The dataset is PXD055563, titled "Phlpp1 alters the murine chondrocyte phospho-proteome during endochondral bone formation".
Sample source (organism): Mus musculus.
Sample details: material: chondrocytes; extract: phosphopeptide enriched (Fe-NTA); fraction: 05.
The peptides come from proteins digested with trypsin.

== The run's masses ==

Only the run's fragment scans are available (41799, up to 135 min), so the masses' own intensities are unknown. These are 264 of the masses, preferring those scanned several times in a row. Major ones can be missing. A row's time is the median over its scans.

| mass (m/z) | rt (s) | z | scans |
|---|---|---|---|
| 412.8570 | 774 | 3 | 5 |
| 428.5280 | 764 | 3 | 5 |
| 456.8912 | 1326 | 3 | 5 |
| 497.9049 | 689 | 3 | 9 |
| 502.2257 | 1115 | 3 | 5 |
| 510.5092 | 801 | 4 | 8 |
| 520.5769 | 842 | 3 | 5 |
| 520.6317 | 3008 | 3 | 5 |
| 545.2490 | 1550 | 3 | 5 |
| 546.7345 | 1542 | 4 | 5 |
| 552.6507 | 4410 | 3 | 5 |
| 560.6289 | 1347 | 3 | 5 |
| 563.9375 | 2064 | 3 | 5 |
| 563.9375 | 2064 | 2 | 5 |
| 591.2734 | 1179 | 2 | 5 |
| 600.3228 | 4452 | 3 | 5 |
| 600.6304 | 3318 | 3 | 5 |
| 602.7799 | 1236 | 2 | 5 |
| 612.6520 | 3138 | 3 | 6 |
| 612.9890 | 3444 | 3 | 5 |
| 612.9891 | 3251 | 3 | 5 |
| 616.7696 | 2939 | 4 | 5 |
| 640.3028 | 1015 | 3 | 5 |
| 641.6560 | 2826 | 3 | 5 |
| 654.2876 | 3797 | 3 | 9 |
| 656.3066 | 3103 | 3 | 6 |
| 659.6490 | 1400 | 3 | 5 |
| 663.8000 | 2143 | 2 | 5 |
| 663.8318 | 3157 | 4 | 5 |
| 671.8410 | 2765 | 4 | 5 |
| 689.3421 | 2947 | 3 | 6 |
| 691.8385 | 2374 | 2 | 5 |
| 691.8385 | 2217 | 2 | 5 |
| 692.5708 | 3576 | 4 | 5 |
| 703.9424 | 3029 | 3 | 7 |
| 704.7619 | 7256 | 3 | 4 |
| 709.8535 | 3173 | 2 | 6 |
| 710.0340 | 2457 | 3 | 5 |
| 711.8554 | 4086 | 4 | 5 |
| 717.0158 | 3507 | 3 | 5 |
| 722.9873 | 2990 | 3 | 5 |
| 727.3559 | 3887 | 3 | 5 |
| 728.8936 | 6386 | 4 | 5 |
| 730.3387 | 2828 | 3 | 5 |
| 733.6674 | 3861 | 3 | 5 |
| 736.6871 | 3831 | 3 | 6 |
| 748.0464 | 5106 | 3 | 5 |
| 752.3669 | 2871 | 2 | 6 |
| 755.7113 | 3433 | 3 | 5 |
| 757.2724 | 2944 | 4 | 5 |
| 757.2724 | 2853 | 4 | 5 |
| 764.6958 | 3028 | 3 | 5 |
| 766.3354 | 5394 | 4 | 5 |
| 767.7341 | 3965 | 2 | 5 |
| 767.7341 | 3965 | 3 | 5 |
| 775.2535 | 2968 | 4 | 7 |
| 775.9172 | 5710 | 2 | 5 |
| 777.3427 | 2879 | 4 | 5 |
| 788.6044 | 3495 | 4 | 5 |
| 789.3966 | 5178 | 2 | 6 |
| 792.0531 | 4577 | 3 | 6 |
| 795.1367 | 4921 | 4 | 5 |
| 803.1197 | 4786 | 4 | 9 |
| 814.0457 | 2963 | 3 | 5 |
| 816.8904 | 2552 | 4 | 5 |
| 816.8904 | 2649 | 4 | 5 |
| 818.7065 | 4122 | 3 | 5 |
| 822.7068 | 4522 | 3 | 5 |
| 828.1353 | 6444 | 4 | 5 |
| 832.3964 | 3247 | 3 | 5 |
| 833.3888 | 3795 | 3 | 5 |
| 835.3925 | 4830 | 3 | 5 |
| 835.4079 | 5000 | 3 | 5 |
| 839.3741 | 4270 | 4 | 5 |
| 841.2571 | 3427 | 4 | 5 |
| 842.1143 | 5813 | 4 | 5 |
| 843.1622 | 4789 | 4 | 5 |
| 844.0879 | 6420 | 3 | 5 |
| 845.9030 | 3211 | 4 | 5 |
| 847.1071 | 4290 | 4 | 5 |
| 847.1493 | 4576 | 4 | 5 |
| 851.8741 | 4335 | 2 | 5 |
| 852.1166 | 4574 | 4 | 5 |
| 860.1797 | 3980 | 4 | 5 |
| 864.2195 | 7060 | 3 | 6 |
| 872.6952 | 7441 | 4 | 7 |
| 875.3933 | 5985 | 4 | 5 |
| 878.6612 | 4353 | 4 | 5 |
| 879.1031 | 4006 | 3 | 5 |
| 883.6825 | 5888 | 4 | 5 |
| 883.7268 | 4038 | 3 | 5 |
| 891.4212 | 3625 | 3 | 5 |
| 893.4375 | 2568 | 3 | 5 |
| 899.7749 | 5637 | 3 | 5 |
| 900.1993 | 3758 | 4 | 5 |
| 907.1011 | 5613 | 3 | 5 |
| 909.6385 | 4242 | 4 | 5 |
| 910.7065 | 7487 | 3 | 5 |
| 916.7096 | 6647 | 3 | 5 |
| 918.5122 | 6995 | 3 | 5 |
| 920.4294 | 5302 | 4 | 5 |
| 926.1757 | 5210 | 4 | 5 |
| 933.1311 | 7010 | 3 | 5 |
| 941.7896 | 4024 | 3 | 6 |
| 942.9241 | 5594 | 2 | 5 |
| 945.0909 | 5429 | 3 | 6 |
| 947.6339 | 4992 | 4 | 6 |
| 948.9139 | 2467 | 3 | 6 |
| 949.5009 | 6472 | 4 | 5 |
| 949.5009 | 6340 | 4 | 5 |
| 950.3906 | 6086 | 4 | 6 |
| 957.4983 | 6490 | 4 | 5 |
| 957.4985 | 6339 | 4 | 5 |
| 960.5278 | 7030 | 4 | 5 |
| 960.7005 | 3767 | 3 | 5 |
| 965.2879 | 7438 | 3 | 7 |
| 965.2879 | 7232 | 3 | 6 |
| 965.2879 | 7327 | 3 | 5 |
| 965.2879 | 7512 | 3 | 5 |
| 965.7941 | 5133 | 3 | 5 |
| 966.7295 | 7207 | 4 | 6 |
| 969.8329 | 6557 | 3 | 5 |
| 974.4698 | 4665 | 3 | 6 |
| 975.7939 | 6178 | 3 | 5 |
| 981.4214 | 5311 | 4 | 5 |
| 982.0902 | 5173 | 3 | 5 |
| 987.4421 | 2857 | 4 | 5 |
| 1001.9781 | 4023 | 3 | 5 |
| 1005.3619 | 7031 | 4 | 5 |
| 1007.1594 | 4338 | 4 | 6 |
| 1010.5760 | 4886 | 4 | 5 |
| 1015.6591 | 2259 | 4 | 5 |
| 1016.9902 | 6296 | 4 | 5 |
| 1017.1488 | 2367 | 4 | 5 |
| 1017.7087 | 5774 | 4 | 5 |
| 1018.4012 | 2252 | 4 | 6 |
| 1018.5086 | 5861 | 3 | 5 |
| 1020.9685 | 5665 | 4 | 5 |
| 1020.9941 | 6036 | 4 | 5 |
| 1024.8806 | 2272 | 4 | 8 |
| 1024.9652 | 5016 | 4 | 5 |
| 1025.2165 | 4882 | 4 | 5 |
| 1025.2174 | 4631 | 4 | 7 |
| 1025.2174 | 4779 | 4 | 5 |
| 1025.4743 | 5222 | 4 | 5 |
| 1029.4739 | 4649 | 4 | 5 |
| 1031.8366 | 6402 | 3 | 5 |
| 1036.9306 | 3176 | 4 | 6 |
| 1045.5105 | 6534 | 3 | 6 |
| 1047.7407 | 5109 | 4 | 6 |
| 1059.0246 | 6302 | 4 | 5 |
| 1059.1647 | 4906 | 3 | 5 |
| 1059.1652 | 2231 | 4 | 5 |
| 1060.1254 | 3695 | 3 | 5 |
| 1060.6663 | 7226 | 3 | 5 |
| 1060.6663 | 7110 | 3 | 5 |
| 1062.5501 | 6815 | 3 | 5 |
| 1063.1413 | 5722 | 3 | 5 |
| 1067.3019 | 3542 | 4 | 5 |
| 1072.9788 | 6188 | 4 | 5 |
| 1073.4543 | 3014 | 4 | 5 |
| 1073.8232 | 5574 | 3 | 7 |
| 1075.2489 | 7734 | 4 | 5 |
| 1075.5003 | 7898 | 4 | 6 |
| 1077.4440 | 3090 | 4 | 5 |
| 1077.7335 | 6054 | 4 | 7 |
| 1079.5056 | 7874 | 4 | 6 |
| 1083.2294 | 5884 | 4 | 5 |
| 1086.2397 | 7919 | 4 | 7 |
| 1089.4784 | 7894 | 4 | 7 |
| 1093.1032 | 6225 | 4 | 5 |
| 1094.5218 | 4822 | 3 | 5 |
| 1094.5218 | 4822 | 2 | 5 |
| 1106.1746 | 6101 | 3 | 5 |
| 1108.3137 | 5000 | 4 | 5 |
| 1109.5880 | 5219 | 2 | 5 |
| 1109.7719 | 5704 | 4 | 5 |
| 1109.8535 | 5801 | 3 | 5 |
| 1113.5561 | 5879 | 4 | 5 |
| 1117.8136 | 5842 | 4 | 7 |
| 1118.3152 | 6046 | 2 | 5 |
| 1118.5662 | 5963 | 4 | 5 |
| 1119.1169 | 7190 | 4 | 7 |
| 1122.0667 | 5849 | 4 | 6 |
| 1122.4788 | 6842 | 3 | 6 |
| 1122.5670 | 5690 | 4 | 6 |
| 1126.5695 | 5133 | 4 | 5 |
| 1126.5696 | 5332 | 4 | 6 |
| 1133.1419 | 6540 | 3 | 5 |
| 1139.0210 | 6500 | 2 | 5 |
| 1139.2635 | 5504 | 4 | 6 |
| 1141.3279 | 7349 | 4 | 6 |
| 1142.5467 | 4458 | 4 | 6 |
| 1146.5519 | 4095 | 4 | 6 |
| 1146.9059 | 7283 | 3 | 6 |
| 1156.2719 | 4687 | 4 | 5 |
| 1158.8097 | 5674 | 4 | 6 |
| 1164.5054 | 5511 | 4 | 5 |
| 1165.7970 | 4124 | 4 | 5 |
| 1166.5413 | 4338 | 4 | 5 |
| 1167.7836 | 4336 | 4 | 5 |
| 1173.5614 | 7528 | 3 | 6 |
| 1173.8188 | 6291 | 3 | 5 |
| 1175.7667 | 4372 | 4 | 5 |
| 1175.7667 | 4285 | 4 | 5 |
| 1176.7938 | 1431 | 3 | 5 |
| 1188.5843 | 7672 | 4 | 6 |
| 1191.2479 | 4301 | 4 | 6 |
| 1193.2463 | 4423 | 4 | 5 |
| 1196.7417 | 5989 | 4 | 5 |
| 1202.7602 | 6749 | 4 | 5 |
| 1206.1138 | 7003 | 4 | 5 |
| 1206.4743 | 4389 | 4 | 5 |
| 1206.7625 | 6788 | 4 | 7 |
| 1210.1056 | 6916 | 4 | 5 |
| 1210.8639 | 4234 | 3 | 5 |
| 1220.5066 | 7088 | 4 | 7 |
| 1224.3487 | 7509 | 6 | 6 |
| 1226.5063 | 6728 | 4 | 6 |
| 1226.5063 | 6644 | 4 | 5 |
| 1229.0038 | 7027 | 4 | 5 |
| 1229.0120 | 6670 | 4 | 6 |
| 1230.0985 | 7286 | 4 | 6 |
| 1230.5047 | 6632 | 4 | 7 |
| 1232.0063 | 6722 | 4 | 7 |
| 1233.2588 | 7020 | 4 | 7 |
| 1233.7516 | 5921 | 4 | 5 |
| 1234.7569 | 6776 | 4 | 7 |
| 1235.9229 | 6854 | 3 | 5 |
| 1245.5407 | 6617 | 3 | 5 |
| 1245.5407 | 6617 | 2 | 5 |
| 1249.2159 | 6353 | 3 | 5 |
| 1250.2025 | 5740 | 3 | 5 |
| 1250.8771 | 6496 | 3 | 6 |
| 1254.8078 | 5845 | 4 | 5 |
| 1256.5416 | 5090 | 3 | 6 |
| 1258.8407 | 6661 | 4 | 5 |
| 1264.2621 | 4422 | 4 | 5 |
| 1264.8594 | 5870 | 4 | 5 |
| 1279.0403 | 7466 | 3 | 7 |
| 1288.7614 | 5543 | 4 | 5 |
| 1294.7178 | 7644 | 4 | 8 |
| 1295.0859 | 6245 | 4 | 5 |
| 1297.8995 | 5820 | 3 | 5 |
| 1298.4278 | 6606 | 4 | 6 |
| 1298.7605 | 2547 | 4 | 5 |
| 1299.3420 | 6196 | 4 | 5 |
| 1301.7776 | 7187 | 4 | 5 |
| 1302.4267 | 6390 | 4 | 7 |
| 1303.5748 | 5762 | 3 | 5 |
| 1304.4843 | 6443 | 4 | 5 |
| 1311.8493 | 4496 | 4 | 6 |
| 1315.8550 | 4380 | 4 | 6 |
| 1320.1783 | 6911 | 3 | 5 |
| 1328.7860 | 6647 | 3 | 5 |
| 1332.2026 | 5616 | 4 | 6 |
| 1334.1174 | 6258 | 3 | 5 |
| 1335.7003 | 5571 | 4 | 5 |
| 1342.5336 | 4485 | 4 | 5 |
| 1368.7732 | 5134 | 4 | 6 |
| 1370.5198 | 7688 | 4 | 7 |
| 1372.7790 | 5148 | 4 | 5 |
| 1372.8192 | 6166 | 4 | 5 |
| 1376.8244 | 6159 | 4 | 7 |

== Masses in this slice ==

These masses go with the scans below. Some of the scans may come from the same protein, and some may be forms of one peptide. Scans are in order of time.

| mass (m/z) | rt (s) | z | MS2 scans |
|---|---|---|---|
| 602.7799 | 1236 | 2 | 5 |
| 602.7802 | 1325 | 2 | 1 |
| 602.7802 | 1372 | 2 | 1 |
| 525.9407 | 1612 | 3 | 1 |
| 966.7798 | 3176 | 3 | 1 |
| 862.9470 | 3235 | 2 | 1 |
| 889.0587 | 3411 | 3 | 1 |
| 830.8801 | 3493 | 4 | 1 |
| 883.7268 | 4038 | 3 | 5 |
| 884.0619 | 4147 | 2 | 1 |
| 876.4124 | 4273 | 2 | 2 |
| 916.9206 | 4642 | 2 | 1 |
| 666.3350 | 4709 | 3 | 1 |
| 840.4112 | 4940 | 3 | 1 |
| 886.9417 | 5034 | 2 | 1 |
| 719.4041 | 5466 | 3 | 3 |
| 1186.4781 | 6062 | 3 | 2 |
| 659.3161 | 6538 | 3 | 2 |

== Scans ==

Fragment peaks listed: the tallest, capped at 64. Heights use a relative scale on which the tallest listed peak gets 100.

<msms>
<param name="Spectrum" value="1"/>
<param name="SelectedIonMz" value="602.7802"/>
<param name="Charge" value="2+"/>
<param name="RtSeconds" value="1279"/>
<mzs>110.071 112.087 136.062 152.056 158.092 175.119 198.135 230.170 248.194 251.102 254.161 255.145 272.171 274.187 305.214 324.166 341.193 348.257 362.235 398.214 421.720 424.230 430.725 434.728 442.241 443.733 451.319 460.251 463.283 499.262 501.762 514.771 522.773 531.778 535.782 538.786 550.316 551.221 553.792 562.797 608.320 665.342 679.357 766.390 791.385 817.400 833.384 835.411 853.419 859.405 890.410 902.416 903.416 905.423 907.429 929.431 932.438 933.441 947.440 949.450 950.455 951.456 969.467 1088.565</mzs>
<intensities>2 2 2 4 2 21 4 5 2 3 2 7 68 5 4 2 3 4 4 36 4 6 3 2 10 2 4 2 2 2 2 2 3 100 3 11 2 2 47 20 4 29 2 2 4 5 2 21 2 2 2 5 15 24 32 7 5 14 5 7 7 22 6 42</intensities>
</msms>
Suggested sequence: (+304.21)-GTSDTS(+79.97)PR
Confidence: 99%
Protein: FH2 domain-containing protein 1 (Fhdc1, Q3ULZ2)
Assigned peaks: [(175.119, "y1"), (272.171, "y2"), (362.235, "b1"), (463.283, "b2"), (550.316, "b3"), (665.342, "b4"), (766.390, "b5"), (158.092, "y1-NH3"), (254.161, "y2-H2O"), (255.145, "y2-NH3"), (341.193, "y3-H3PO4"), (442.241, "y4-H3PO4"), (835.411, "b6-H3PO4"), (553.792, "parent-H3PO4++"), (112.087, "immonium R-NH3"), (305.214, "intact tag")]

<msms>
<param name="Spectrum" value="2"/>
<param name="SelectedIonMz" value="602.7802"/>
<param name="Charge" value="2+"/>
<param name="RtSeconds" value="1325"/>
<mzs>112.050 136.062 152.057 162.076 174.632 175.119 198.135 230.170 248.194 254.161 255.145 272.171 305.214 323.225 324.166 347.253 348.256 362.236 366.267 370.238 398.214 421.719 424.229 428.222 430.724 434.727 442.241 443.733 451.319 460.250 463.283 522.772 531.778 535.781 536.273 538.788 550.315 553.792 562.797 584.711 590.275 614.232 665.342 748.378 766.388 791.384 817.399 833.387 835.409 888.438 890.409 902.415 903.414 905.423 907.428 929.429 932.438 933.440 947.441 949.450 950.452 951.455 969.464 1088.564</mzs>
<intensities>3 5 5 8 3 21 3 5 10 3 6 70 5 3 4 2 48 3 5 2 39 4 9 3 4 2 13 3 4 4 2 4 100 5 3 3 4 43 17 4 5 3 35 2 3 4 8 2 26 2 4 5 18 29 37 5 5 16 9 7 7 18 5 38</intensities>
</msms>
Same precursor as scan 1. Recurring here: scan 1's b1, b2, b3, b4, b5, y1 and y2.
Suggested sequence: (+304.21)-GTSDTS(+79.97)PR
Confidence: 99%
Protein: FH2 domain-containing protein 1 (Fhdc1, Q3ULZ2)
Assigned peaks: [(175.119, "y1"), (272.171, "y2"), (362.236, "b1"), (463.283, "b2"), (550.315, "b3"), (665.342, "b4"), (766.388, "b5"), (254.161, "y2-H2O"), (255.145, "y2-NH3"), (442.241, "y4-H3PO4"), (748.378, "b5-H2O"), (835.409, "b6-H3PO4"), (553.792, "parent-H3PO4++"), (305.214, "intact tag")]

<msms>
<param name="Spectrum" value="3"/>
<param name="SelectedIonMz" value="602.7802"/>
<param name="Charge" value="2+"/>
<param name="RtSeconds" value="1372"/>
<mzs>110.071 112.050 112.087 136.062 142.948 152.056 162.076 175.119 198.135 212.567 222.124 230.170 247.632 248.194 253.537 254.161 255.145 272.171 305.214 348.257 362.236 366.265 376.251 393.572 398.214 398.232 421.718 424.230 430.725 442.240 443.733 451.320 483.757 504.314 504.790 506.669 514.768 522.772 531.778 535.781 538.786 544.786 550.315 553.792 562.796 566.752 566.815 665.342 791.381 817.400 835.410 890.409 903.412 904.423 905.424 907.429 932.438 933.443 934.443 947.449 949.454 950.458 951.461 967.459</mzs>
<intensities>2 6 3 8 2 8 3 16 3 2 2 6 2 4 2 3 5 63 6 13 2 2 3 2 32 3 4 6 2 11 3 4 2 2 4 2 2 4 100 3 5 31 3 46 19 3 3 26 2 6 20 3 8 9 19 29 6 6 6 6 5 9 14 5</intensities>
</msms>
Same precursor as scan 1, but 2 min later. Recurring here: scan 1's b1, b3, b4, y1 and y2.
Suggested sequence: (+304.21)-GTSDTS(+79.97)PR
Confidence: 98%
Protein: FH2 domain-containing protein 1 (Fhdc1, Q3ULZ2)
Assigned peaks: [(175.119, "y1"), (272.171, "y2"), (362.236, "b1"), (550.315, "b3"), (665.342, "b4"), (254.161, "y2-H2O"), (255.145, "y2-NH3"), (442.240, "y4-H3PO4"), (835.410, "b6-H3PO4"), (553.792, "parent-H3PO4++"), (112.087, "immonium R-NH3"), (305.214, "intact tag")]

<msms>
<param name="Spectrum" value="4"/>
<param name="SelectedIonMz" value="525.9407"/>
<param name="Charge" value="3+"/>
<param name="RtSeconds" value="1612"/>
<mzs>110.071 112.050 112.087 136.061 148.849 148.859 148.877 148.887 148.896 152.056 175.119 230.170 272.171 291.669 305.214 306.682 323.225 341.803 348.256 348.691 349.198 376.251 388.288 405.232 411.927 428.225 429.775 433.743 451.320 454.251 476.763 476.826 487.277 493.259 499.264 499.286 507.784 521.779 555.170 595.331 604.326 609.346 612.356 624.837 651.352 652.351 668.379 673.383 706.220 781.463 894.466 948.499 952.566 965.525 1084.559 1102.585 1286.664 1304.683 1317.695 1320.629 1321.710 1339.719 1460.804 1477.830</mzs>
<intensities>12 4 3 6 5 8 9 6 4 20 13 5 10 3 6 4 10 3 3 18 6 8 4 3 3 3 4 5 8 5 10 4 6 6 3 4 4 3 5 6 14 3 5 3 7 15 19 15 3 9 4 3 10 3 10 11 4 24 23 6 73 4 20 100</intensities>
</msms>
Suggested sequence: (+304.21)-AHS(+79.97)NLGPSRPR
Confidence: 99%
Protein: Phosphatidylinositol polyphosphate 5-phosphatase type IV (Inpp5e, Q9JII1)
Assigned peaks: [(175.119, "y1"), (272.171, "y2"), (612.356, "y5"), (306.682, "y5++"), (376.251, "b1"), (595.331, "y5-NH3"), (652.351, "y6-NH3"), (965.525, "y9-H3PO4"), (1102.585, "y10-H3PO4"), (291.669, "b3-H3PO4++"), (348.691, "b4-H3PO4++"), (405.232, "b5-H3PO4++"), (433.743, "b6-H3PO4++"), (348.256, "a1"), (110.071, "immonium H"), (112.087, "immonium R-NH3"), (305.214, "intact tag")]

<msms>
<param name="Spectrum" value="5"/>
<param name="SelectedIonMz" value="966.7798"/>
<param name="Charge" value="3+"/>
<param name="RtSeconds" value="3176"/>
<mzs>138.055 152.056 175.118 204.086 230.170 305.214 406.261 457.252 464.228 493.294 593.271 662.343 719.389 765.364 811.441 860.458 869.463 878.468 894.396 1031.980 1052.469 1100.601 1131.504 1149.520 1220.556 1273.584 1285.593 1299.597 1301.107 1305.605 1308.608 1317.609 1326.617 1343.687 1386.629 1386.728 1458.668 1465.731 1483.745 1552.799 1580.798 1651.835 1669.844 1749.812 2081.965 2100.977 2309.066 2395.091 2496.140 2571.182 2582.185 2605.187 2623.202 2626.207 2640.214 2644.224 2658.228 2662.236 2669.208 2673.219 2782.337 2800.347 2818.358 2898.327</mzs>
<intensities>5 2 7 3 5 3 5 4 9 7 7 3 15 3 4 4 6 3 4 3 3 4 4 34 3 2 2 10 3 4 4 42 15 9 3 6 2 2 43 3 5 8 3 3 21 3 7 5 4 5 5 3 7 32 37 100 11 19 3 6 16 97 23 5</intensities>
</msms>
Suggested sequence: (+304.21)-TSPEPQRENAS(+79.97)PAPGTTAEEAMSR
Confidence: 99%
Protein: Large proline-rich protein BAG6 (Bag6, Q9Z1R2)
Assigned peaks: [(175.118, "y1"), (464.228, "y4"), (593.271, "y5"), (894.396, "y8"), (1052.469, "y10"), (1149.520, "y11"), (1220.556, "y12"), (1317.609, "y13"), (406.261, "b1"), (493.294, "b2"), (719.389, "b4"), (1100.601, "b7"), (1343.687, "b9"), (1749.812, "b13"), (1131.504, "y11-H2O"), (1299.597, "y13-H2O"), (1386.629, "y14-H3PO4"), (2081.965, "y20-H3PO4"), (2395.091, "y23-H3PO4"), (1483.745, "b11-H3PO4"), (1580.798, "b12-H3PO4"), (1651.835, "b13-H3PO4"), (2898.327, "parent"), (305.214, "intact tag")]

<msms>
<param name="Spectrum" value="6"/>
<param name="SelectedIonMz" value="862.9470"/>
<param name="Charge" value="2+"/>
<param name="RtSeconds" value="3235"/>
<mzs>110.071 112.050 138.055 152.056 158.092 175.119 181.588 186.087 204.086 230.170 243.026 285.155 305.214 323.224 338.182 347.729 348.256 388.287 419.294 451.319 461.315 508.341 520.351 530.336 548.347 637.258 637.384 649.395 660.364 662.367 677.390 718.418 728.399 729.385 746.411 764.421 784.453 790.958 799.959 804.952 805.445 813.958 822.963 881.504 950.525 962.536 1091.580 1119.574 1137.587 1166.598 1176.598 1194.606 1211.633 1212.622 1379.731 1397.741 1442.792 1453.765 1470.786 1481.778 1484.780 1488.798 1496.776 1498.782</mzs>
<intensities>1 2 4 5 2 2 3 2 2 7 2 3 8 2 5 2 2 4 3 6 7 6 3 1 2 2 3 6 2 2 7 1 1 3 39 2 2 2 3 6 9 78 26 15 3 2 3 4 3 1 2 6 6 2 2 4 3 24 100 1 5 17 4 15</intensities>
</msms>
Suggested sequence: (+304.21)-RSES(+79.97)PFEGK(+304.21)
Confidence: 99%
Protein: Microtubule-associated protein 1B (Map1b, P14873)
Assigned peaks: [(451.319, "y1"), (508.341, "y2"), (637.384, "y3"), (784.453, "y4"), (881.504, "y5"), (461.315, "b1"), (548.347, "b2"), (677.390, "b3"), (950.525, "y6-H3PO4"), (1166.598, "y8-H3PO4"), (530.336, "b2-H2O"), (660.364, "b3-NH3"), (746.411, "b4-H3PO4"), (1119.574, "b7-H3PO4"), (1176.598, "b8-H3PO4"), (520.351, "a2"), (649.395, "a3"), (813.958, "parent-H3PO4++"), (305.214, "intact tag")]

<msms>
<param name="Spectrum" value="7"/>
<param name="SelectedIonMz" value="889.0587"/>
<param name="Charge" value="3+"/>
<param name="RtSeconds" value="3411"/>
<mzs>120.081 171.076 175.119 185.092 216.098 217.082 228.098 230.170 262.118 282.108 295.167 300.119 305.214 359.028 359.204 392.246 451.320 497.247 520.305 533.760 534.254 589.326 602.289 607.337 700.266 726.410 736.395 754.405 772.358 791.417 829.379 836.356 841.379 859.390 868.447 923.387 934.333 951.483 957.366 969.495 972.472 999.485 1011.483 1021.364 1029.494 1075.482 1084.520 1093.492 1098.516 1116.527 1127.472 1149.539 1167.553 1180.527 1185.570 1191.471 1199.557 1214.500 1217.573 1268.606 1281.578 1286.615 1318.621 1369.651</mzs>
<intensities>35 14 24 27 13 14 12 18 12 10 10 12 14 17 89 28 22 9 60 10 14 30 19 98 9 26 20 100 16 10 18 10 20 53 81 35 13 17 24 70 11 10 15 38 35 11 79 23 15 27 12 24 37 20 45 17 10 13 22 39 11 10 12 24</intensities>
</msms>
Suggested sequence: (+304.21)-SQSFNTDTTTSGISSM(+15.99)SSS(+79.97)PSR
Confidence: 80%
Not ruled out: (+304.21)-SQSFNTDTTTSGISSM(+15.99)S(+79.97)SSPSR 10%; (+304.21)-SQSFNTDTTTSGISSM(+15.99)SS(+79.97)SPSR 5%
These differ only in where the modification sits.
Protein: Rapamycin-insensitive companion of mTOR (Rictor, Q6QI06)
Assigned peaks (first sequence): [(175.119, "y1"), (359.204, "y3"), (700.266, "y6"), (934.333, "y8"), (1021.364, "y9"), (1191.471, "y11"), (392.246, "b1"), (520.305, "b2"), (607.337, "b3"), (754.405, "b4"), (868.447, "b5"), (969.495, "b6"), (1084.520, "b7"), (1185.570, "b8"), (1286.615, "b9"), (602.289, "y6-H3PO4"), (836.356, "y8-H3PO4"), (923.387, "y9-H3PO4"), (957.366, "y9-CH4SO"), (1093.492, "y11-H3PO4"), (1127.472, "y11-CH4SO"), (1180.527, "y12-H3PO4"), (1214.500, "y12-CH4SO"), (1281.578, "y13-H3PO4"), (589.326, "b3-H2O"), (736.395, "b4-H2O"), (951.483, "b6-H2O"), (1167.553, "b8-H2O"), (1268.606, "b9-H2O"), (1369.651, "b10-H2O"), (726.410, "a4"), (185.092, "int PS"), (216.098, "int QS"), (217.082, "int TD"), (262.118, "int FN"), (120.081, "immonium F"), (305.214, "intact tag")]

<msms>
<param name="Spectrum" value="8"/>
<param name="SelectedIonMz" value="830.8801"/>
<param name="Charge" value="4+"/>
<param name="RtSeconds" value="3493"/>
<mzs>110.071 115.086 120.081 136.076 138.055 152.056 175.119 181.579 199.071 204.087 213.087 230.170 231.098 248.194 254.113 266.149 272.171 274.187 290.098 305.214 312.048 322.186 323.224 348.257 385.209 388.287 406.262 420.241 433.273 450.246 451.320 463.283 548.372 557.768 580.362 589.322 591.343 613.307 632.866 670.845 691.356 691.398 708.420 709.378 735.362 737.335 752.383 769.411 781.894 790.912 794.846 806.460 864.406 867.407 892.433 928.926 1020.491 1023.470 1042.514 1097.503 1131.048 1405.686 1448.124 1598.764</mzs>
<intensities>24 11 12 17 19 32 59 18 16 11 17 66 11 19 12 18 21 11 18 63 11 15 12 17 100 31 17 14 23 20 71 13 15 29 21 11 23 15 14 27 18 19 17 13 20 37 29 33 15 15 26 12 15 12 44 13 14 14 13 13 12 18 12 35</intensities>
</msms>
Suggested sequence: (+304.21)-QK(+304.21)FHDS(+79.97)EGDDTEETEDYRQFR
Confidence: 90%
Protein: Bcl-2-associated transcription factor 1 (Bclaf1, Q8K019)
Assigned peaks: [(175.119, "y1"), (322.186, "y2"), (450.246, "y3"), (769.411, "y5"), (385.209, "y5++"), (557.768, "y8++"), (737.335, "y11++"), (794.846, "y12++"), (433.273, "b1"), (632.866, "b5++"), (589.322, "y4-NH3"), (752.383, "y5-NH3"), (867.407, "y6-NH3"), (1097.503, "y8-NH3"), (110.071, "immonium H"), (120.081, "immonium F"), (136.076, "immonium Y"), (305.214, "intact tag")]

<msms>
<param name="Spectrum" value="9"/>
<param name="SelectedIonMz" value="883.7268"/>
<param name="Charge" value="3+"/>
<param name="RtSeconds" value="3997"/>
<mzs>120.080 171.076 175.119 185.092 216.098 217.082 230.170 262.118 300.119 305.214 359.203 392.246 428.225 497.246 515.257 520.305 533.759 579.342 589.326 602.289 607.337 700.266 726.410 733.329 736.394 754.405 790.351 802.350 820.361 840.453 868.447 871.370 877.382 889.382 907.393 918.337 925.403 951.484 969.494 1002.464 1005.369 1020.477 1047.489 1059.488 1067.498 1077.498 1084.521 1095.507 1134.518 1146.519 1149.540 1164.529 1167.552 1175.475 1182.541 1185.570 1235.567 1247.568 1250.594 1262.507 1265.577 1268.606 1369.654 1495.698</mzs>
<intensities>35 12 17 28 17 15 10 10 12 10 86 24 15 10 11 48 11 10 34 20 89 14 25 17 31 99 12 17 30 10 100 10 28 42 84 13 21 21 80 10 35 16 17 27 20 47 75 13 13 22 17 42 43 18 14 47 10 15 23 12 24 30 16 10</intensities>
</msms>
Suggested sequence: (+304.21)-SQSFNTDTTTSGISSMSSS(+79.97)PSR
Confidence: 98%
Protein: Rapamycin-insensitive companion of mTOR (Rictor, Q6QI06)
Assigned peaks: [(175.119, "y1"), (359.203, "y3"), (700.266, "y6"), (918.337, "y8"), (1005.369, "y9"), (1175.475, "y11"), (1262.507, "y12"), (392.246, "b1"), (520.305, "b2"), (607.337, "b3"), (754.405, "b4"), (868.447, "b5"), (969.494, "b6"), (1084.521, "b7"), (1185.570, "b8"), (428.225, "y4-H3PO4"), (515.257, "y5-H3PO4"), (602.289, "y6-H3PO4"), (733.329, "y7-H3PO4"), (820.361, "y8-H3PO4"), (907.393, "y9-H3PO4"), (1020.477, "y10-H3PO4"), (1077.498, "y11-H3PO4"), (1164.529, "y12-H3PO4"), (1265.577, "y13-H3PO4"), (589.326, "b3-H2O"), (736.394, "b4-H2O"), (951.484, "b6-H2O"), (1067.498, "b7-NH3"), (1167.552, "b8-H2O"), (1268.606, "b9-H2O"), (1369.654, "b10-H2O"), (579.342, "a3"), (726.410, "a4"), (840.453, "a5"), (185.092, "int PS"), (216.098, "int QS"), (217.082, "int TD"), (262.118, "int FN"), (120.080, "immonium F"), (305.214, "intact tag")]

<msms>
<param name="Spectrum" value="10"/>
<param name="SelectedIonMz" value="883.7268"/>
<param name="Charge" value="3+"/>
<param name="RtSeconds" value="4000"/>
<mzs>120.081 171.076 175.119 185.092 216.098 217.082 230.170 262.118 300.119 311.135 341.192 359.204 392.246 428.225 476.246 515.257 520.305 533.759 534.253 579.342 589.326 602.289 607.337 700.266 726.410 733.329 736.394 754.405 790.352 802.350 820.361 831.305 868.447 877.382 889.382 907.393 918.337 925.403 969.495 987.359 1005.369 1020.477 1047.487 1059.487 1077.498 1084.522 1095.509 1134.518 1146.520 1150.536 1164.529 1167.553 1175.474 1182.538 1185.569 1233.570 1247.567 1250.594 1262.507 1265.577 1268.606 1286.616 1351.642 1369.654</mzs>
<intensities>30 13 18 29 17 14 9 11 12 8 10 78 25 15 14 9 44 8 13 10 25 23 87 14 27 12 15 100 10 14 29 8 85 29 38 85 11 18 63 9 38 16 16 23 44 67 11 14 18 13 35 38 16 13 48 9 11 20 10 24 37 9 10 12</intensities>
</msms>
The same precursor as scan 9 and at about the same time. Shared peaks include scan 9's b8, y1, y3, y6, y8, y9, y11 and y12.
Suggested sequence: (+304.21)-SQSFNTDTTTSGISSMSSS(+79.97)PSR
Confidence: 95%
Protein: Rapamycin-insensitive companion of mTOR (Rictor, Q6QI06)
Assigned peaks: [(175.119, "y1"), (359.204, "y3"), (700.266, "y6"), (831.305, "y7"), (918.337, "y8"), (1005.369, "y9"), (1175.474, "y11"), (1262.507, "y12"), (392.246, "b1"), (520.305, "b2"), (607.337, "b3"), (754.405, "b4"), (868.447, "b5"), (969.495, "b6"), (1084.522, "b7"), (1185.569, "b8"), (1286.616, "b9"), (341.192, "y3-H2O"), (428.225, "y4-H3PO4"), (515.257, "y5-H3PO4"), (602.289, "y6-H3PO4"), (733.329, "y7-H3PO4"), (820.361, "y8-H3PO4"), (907.393, "y9-H3PO4"), (987.359, "y9-H2O"), (1020.477, "y10-H3PO4"), (1077.498, "y11-H3PO4"), (1164.529, "y12-H3PO4"), (1265.577, "y13-H3PO4"), (589.326, "b3-H2O"), (736.394, "b4-H2O"), (1167.553, "b8-H2O"), (1268.606, "b9-H2O"), (1369.654, "b10-H2O"), (579.342, "a3"), (726.410, "a4"), (185.092, "int PS"), (216.098, "int QS"), (217.082, "int TD"), (262.118, "int FN"), (120.081, "immonium F")]

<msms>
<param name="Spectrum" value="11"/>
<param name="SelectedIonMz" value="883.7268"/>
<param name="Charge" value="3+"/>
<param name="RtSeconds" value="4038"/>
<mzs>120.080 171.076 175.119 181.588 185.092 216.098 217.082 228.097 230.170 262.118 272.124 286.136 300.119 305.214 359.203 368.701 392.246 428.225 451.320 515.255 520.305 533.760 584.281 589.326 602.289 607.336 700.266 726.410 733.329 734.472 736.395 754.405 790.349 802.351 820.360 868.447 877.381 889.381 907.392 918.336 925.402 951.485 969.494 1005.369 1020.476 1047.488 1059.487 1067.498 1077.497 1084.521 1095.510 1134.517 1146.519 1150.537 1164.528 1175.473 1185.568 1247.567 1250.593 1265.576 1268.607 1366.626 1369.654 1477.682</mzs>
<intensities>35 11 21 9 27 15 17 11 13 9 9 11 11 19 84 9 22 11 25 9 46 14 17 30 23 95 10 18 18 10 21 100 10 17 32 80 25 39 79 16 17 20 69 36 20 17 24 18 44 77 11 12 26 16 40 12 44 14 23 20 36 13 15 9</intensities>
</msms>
The same precursor as scan 9. Shared peaks include scan 9's b7, b8, y1, y3, y6, y8, y9 and y11.
Suggested sequence: (+304.21)-SQSFNTDTTTSGISSMSSS(+79.97)PSR
Confidence: 95%
Protein: Rapamycin-insensitive companion of mTOR (Rictor, Q6QI06)
Assigned peaks: [(175.119, "y1"), (359.203, "y3"), (700.266, "y6"), (918.336, "y8"), (1005.369, "y9"), (1175.473, "y11"), (392.246, "b1"), (520.305, "b2"), (607.336, "b3"), (754.405, "b4"), (868.447, "b5"), (969.494, "b6"), (1084.521, "b7"), (1185.568, "b8"), (428.225, "y4-H3PO4"), (515.255, "y5-H3PO4"), (602.289, "y6-H3PO4"), (733.329, "y7-H3PO4"), (820.360, "y8-H3PO4"), (907.392, "y9-H3PO4"), (1020.476, "y10-H3PO4"), (1077.497, "y11-H3PO4"), (1164.528, "y12-H3PO4"), (1265.576, "y13-H3PO4"), (1366.626, "y14-H3PO4"), (589.326, "b3-H2O"), (736.395, "b4-H2O"), (951.485, "b6-H2O"), (1067.498, "b7-NH3"), (1268.607, "b9-H2O"), (1369.654, "b10-H2O"), (726.410, "a4"), (185.092, "int PS"), (216.098, "int QS"), (217.082, "int TD"), (262.118, "int FN"), (120.080, "immonium F"), (305.214, "intact tag")]

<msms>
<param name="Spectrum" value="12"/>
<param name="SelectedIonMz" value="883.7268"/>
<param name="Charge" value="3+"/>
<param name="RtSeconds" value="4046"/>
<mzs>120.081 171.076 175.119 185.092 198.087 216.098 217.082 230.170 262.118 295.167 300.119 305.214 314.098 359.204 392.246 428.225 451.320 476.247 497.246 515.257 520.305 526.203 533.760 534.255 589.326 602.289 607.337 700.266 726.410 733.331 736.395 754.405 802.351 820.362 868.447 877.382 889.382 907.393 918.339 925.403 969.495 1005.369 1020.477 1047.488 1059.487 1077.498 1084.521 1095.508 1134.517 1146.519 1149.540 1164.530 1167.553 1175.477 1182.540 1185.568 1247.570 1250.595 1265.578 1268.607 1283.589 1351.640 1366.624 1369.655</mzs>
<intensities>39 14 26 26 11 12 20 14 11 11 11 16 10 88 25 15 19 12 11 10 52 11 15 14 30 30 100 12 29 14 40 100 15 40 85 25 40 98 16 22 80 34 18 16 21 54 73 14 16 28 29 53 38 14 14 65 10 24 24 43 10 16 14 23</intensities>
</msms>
The same precursor as scan 9. Shared peaks include scan 9's b7, b8, y1, y3, y6, y8, y9 and y11.
Suggested sequence: (+304.21)-SQSFNTDTTTSGISSMSSS(+79.97)PSR
Confidence: 98%
Protein: Rapamycin-insensitive companion of mTOR (Rictor, Q6QI06)
Assigned peaks: [(175.119, "y1"), (359.204, "y3"), (526.203, "y4"), (700.266, "y6"), (918.339, "y8"), (1005.369, "y9"), (1175.477, "y11"), (392.246, "b1"), (520.305, "b2"), (607.337, "b3"), (754.405, "b4"), (868.447, "b5"), (969.495, "b6"), (1084.521, "b7"), (1185.568, "b8"), (428.225, "y4-H3PO4"), (515.257, "y5-H3PO4"), (602.289, "y6-H3PO4"), (733.331, "y7-H3PO4"), (820.362, "y8-H3PO4"), (907.393, "y9-H3PO4"), (1020.477, "y10-H3PO4"), (1077.498, "y11-H3PO4"), (1164.530, "y12-H3PO4"), (1265.578, "y13-H3PO4"), (1366.624, "y14-H3PO4"), (589.326, "b3-H2O"), (736.395, "b4-H2O"), (1167.553, "b8-H2O"), (1268.607, "b9-H2O"), (1369.655, "b10-H2O"), (726.410, "a4"), (185.092, "int PS"), (198.087, "int QS-H2O"), (216.098, "int QS"), (217.082, "int TD"), (262.118, "int FN"), (120.081, "immonium F"), (305.214, "intact tag")]

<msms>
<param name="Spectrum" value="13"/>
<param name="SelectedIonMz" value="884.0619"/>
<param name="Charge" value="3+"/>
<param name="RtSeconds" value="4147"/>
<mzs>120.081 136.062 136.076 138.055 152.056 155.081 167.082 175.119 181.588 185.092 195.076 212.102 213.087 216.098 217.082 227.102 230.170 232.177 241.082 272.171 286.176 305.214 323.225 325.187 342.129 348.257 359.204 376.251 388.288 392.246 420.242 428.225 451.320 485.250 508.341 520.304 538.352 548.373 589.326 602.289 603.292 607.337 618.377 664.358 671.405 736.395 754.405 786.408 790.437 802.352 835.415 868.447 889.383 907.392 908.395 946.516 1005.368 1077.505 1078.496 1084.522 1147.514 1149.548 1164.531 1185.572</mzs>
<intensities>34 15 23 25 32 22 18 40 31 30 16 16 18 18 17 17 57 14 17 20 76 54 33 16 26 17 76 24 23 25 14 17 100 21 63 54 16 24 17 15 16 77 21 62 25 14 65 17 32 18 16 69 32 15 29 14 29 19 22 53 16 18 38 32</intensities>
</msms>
Suggested sequence: (+304.21)-SQSFNTDTTTSGISSMSSS(+79.97)PSR at M+1
Confidence: 90%
Protein: Rapamycin-insensitive companion of mTOR (Rictor, Q6QI06)
Assigned peaks: [(175.119, "y1"), (359.204, "y3"), (1005.368, "y9"), (392.246, "b1"), (520.304, "b2"), (607.337, "b3"), (754.405, "b4"), (868.447, "b5"), (1084.522, "b7"), (1185.572, "b8"), (428.225, "y4-H3PO4"), (602.289, "y6-H3PO4"), (907.392, "y9-H3PO4"), (1077.505, "y11-H3PO4"), (1164.531, "y12-H3PO4"), (589.326, "b3-H2O"), (736.395, "b4-H2O"), (120.081, "immonium F"), (305.214, "intact tag"), (603.292, "y6-H3PO4 isotope"), (908.395, "y9-H3PO4 isotope")]

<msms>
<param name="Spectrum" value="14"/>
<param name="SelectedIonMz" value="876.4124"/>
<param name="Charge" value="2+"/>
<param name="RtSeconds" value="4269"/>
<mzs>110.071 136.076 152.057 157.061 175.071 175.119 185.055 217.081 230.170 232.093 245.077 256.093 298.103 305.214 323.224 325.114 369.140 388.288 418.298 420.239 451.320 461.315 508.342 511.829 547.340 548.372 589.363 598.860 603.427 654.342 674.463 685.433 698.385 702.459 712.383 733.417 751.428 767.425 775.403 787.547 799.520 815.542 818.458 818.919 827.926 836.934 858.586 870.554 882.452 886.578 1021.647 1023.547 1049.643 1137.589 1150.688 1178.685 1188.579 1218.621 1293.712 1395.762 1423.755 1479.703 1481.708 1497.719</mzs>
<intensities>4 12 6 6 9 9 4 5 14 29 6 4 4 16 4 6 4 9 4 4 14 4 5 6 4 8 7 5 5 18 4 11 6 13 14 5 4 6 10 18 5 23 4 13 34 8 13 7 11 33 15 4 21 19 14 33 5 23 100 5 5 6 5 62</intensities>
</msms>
Suggested sequence: (+304.21)-RGIAIAYEDEGS(+79.97)S
Confidence: 85%
Not ruled out: (+304.21)-RGIAIAYEDEGSS(+79.97) 10%
These differ only in where the modification sits.
Protein: 2-(3-amino-3-carboxypropyl)histidine synthase subunit 2 (Dph2, Q9CR25)
Assigned peaks (first sequence): [(461.315, "b1"), (702.459, "b4"), (815.542, "b5"), (886.578, "b6"), (1049.643, "b7"), (1178.685, "b8"), (1293.712, "b9"), (175.071, "y2-H3PO4"), (232.093, "y3-H3PO4"), (685.433, "b4-NH3"), (603.427, "a3"), (674.463, "a4"), (787.547, "a5"), (858.586, "a6"), (1021.647, "a7"), (1150.688, "a8"), (136.076, "immonium Y"), (305.214, "intact tag")]

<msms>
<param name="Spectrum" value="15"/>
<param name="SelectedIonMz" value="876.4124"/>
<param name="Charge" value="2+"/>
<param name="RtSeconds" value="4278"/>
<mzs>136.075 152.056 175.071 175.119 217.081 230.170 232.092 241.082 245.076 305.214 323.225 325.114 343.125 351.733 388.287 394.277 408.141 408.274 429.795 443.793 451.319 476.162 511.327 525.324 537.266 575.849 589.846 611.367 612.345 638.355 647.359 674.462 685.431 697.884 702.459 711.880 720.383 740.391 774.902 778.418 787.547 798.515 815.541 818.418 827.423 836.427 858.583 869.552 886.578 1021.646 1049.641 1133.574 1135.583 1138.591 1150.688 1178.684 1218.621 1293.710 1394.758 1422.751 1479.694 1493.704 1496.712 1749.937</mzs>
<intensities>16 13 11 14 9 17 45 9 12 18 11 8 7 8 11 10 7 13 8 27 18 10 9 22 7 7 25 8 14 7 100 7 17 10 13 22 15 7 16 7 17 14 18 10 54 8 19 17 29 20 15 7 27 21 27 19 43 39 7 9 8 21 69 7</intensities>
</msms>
Same precursor as scan 14 and at about the same time. Shared peaks include that scan's b4, b5, b6, b7, b8 and b9.
Suggested sequence: (+304.21)-RGIAIAYEDEGS(+79.97)S
Confidence: 99%
Protein: 2-(3-amino-3-carboxypropyl)histidine synthase subunit 2 (Dph2, Q9CR25)
Assigned peaks: [(702.459, "b4"), (815.541, "b5"), (886.578, "b6"), (443.793, "b6++"), (1049.641, "b7"), (525.324, "b7++"), (1178.684, "b8"), (589.846, "b8++"), (1293.710, "b9"), (647.359, "b9++"), (1422.751, "b10"), (711.880, "b10++"), (740.391, "b11++"), (175.071, "y2-H3PO4"), (232.092, "y3-H3PO4"), (476.162, "y5-H3PO4"), (685.431, "b4-NH3"), (798.515, "b5-NH3"), (869.552, "b6-NH3"), (638.355, "b9-H2O++"), (774.902, "b12-H3PO4++"), (674.462, "a4"), (787.547, "a5"), (858.583, "a6"), (1021.646, "a7"), (1150.688, "a8"), (1394.758, "a10"), (827.423, "parent-H3PO4++"), (217.081, "int ED-CO"), (245.076, "int ED"), (408.141, "int YED"), (136.075, "immonium Y"), (305.214, "intact tag")]

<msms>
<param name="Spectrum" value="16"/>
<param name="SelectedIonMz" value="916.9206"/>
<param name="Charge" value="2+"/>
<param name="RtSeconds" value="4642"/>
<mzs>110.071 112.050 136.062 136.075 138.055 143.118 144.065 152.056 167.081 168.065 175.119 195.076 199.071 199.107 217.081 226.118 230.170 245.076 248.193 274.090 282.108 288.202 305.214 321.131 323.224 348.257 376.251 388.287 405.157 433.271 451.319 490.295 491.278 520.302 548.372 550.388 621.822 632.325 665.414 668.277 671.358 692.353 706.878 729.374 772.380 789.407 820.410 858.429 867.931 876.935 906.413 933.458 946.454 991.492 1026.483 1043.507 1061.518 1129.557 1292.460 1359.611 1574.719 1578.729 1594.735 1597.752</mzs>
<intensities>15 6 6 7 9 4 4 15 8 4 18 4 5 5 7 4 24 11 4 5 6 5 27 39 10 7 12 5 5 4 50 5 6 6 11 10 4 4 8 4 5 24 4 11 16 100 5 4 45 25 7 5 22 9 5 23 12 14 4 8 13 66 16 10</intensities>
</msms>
Suggested sequence: (+304.21)-AGSGDQGS(+79.97)PPC(+57.02)FLR
Confidence: 99%
Protein: Obscurin-like protein 1 (Obsl1, D3YYU8)
Assigned peaks: [(175.119, "y1"), (288.202, "y2"), (789.407, "y6"), (376.251, "b1"), (433.271, "b2"), (520.302, "b3"), (692.353, "b5"), (820.410, "b6"), (772.380, "y6-NH3"), (858.429, "y7-H3PO4"), (1359.611, "y13-H3PO4"), (946.454, "b8-H3PO4"), (1043.507, "b9-H3PO4"), (348.257, "a1"), (867.931, "parent-H3PO4++"), (405.157, "int PC(+57.02)F"), (305.214, "intact tag")]

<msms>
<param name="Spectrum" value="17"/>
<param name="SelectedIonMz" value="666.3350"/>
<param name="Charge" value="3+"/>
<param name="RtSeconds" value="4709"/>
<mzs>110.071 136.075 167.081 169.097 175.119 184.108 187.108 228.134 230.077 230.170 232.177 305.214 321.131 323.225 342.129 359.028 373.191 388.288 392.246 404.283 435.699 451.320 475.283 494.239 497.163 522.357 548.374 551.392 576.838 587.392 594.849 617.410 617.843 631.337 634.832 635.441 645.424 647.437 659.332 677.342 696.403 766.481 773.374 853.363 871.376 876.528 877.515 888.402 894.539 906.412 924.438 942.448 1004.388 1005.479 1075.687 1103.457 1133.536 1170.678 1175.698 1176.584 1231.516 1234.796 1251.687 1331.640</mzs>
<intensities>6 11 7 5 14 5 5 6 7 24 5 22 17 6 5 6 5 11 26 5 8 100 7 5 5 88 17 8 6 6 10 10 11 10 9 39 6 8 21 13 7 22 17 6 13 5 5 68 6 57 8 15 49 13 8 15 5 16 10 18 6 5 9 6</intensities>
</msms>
Suggested sequence: (+304.21)-SSS(+79.97)ENDVQMLAK(+304.21)
Confidence: 60%
Not ruled out: (+304.21)-SS(+79.97)SENDVQMLAK(+304.21) 40%
These differ only in where the modification sits.
Protein: FH2 domain-containing protein 1 (Fhdc1, Q3ULZ2)
Assigned peaks (first sequence): [(451.320, "y1"), (522.357, "y2"), (635.441, "y3"), (766.481, "y4"), (894.539, "y5"), (392.246, "b1"), (1004.388, "b6"), (1103.457, "b7"), (1231.516, "b8"), (877.515, "y5-NH3"), (677.342, "b4-H3PO4"), (906.412, "b6-H3PO4"), (1005.479, "b7-H3PO4"), (1133.536, "b8-H3PO4"), (228.134, "int VQ"), (230.077, "int ND"), (373.191, "int QML"), (305.214, "intact tag")]

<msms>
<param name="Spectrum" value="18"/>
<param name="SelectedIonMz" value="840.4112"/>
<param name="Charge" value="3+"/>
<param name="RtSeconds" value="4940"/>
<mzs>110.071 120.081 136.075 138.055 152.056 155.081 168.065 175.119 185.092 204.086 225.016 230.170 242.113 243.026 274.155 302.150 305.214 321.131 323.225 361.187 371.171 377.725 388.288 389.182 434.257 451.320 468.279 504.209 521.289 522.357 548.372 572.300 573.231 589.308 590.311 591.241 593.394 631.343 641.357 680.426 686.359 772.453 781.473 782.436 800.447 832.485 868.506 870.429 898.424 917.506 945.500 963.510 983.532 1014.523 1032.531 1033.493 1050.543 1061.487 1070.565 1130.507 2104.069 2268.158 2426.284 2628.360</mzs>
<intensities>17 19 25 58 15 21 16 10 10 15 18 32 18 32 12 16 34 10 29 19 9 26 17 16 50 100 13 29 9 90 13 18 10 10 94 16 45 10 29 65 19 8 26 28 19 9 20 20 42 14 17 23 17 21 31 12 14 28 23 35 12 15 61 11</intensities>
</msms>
Suggested sequence: (+304.21)-ESS(+79.97)PLYSPGFSDSTSAAK(+304.21)
Confidence: 99%
Protein: Microtubule-associated protein 1B (Map1b, P14873)
Assigned peaks: [(451.320, "y1"), (522.357, "y2"), (593.394, "y3"), (680.426, "y4"), (781.473, "y5"), (868.506, "y6"), (983.532, "y7"), (1070.565, "y8"), (686.359, "y11++"), (434.257, "b1"), (521.289, "b2"), (898.424, "b5"), (1061.487, "b6"), (590.311, "b3-H3PO4"), (800.447, "b5-H3PO4"), (963.510, "b6-H3PO4"), (1050.543, "b7-H3PO4"), (1130.507, "b7-H2O"), (870.429, "a5"), (1033.493, "a6"), (155.081, "int PG"), (185.092, "int SP"), (242.113, "int SPG"), (302.150, "int PGF"), (389.182, "int SPGF"), (504.209, "int PGFSD"), (591.241, "int PGFSDS"), (120.081, "immonium F"), (136.075, "immonium Y"), (305.214, "intact tag")]

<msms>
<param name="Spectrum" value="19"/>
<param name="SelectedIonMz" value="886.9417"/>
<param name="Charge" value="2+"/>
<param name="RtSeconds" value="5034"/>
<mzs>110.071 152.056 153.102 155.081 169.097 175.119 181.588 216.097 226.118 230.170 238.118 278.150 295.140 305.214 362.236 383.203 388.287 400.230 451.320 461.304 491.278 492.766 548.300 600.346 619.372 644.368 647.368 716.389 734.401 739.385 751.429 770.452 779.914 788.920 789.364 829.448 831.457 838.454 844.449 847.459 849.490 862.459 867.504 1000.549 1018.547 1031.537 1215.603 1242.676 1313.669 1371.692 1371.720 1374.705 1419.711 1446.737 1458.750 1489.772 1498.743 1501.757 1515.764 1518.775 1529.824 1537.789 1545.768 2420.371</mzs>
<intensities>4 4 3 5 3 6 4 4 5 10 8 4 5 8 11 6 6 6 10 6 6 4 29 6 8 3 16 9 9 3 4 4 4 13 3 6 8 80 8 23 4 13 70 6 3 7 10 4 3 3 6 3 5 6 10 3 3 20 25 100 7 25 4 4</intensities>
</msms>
Suggested sequence: (+304.21)-GVGGS(+79.97)AERLEESVV
Confidence: 90%
Protein: Leucine-rich repeat and fibronectin type-III domain-containing protein 4 (Lrfn4, Q80XU8)
Assigned peaks: [(831.457, "y7"), (1031.537, "y9"), (362.236, "b1"), (461.304, "b2"), (1313.669, "y13-H3PO4"), (644.368, "b5-H3PO4"), (844.449, "b7-H3PO4"), (1000.549, "b8-H3PO4"), (1242.676, "b10-H3PO4"), (1371.720, "b11-H3PO4"), (1458.750, "b12-H3PO4"), (305.214, "intact tag")]

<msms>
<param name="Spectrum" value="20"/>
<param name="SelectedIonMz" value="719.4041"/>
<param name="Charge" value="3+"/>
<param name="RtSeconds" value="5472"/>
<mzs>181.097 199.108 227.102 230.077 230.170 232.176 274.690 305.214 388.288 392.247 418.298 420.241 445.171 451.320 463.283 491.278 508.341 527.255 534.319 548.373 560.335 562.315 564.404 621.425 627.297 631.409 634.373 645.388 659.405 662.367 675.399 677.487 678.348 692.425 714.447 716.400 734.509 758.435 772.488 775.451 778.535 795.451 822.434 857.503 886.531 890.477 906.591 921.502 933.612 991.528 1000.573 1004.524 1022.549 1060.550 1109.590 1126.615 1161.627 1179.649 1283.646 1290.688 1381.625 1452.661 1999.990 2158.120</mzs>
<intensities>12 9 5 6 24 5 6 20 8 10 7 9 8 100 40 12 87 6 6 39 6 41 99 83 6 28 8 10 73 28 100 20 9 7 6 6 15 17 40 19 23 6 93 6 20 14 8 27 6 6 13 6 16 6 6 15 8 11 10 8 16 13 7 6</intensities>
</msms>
Suggested sequence: (+304.21)-SAPVINNGS(+79.97)PTILGK(+304.21)
Confidence: 95%
Protein: Metastasis-associated protein MTA1 (Mta1, Q8K4B0)
Assigned peaks: [(451.320, "y1"), (508.341, "y2"), (621.425, "y3"), (734.509, "y4"), (392.247, "b1"), (463.283, "b2"), (560.335, "b3"), (659.405, "b4"), (772.488, "b5"), (886.531, "b6"), (1000.573, "b7"), (1126.615, "b9-H3PO4"), (631.409, "a4"), (305.214, "intact tag")]

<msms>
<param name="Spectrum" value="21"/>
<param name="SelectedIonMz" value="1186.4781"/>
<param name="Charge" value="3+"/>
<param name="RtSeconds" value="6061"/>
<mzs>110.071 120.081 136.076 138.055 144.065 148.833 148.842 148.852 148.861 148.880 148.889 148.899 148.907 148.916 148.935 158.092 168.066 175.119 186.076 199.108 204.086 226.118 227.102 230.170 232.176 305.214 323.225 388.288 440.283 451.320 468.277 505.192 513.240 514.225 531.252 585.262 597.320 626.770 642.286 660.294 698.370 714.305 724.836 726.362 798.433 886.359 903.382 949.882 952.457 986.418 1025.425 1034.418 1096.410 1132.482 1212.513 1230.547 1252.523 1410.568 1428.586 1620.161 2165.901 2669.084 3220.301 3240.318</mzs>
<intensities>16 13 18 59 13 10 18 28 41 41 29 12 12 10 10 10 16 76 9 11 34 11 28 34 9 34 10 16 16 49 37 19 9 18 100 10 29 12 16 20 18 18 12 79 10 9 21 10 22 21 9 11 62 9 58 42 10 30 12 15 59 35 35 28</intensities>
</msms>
Suggested sequence: not identified

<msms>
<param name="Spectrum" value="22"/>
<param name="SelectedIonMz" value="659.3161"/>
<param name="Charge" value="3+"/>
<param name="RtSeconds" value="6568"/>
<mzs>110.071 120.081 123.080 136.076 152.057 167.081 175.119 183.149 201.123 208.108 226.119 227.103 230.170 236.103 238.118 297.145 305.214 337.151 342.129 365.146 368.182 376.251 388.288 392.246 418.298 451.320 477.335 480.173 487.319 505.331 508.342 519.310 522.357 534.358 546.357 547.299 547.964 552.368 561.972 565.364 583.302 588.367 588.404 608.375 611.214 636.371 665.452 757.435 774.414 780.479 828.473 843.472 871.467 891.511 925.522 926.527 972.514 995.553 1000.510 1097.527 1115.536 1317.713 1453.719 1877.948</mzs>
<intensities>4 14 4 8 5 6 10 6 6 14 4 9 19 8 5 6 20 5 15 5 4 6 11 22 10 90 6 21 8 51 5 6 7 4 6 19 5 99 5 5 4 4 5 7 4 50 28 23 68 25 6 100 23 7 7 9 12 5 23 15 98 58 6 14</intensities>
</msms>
Suggested sequence: (+304.21)-SLMS(+79.97)S(+79.97)PEDLTK(+304.21)
Confidence: 99%
Protein: Microtubule-associated protein 1B (Map1b, P14873)
Assigned peaks: [(451.320, "y1"), (552.368, "y2"), (665.452, "y3"), (780.479, "y4"), (392.246, "b1"), (505.331, "b2"), (636.371, "b3"), (534.358, "y2-H2O"), (891.511, "y5-H2O"), (487.319, "b2-H2O"), (477.335, "a2"), (608.375, "a3"), (342.129, "int PED"), (305.214, "intact tag")]

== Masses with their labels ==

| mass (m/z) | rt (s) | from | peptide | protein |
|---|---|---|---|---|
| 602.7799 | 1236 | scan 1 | (+304.21)-GTSDTS(+79.97)PR | Fhdc1 |
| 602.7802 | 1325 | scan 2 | (+304.21)-GTSDTS(+79.97)PR | Fhdc1 |
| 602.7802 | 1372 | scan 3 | (+304.21)-GTSDTS(+79.97)PR | Fhdc1 |
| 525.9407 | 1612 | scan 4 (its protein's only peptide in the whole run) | (+304.21)-AHS(+79.97)NLGPSRPR | Inpp5e (rests on one peptide) |
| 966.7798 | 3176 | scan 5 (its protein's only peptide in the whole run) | (+304.21)-TSPEPQRENAS(+79.97)PAPGTTAEEAMSR | Bag6 (rests on one peptide) |
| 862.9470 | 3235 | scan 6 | (+304.21)-RSES(+79.97)PFEGK(+304.21) | Map1b |
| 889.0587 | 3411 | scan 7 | (+304.21)-SQSFNTDTTTSGISSM(+15.99)SSS(+79.97)PSR (site uncertain) | Rictor |
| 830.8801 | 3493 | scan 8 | (+304.21)-QK(+304.21)FHDS(+79.97)EGDDTEETEDYRQFR | Bclaf1 |
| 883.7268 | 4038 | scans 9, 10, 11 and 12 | (+304.21)-SQSFNTDTTTSGISSMSSS(+79.97)PSR | Rictor |
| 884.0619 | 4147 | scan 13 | (+304.21)-SQSFNTDTTTSGISSMSSS(+79.97)PSR at M+1 | Rictor |
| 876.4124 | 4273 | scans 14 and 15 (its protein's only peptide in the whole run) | (+304.21)-RGIAIAYEDEGS(+79.97)S | Dph2 (rests on one peptide) |
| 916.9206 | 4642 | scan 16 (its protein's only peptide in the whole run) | (+304.21)-AGSGDQGS(+79.97)PPC(+57.02)FLR | Obsl1 (rests on one peptide) |
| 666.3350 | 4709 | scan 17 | (+304.21)-SSS(+79.97)ENDVQMLAK(+304.21) (site uncertain) | Fhdc1 |
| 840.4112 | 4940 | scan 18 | (+304.21)-ESS(+79.97)PLYSPGFSDSTSAAK(+304.21) | Map1b |
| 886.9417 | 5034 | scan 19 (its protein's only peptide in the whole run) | (+304.21)-GVGGS(+79.97)AERLEESVV | Lrfn4 (rests on one peptide) |
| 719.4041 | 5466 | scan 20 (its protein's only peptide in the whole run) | (+304.21)-SAPVINNGS(+79.97)PTILGK(+304.21) | Mta1 (rests on one peptide) |
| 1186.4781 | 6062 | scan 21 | unknown | - |
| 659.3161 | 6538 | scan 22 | (+304.21)-SLMS(+79.97)S(+79.97)PEDLTK(+304.21) | Map1b |

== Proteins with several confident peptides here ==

- Scans 1, 2, 3 and 17: 2 peptides of FH2 domain-containing protein 1 (Fhdc1, Q3ULZ2). These scans cover residues 499-510 and 943-950 of its 1149 residues.
- Scans 6, 18 and 22: 3 peptides of Microtubule-associated protein 1B (Map1b, P14873). These scans cover residues 825-835, 1419-1427 and 1787-1804 of its 2464 residues.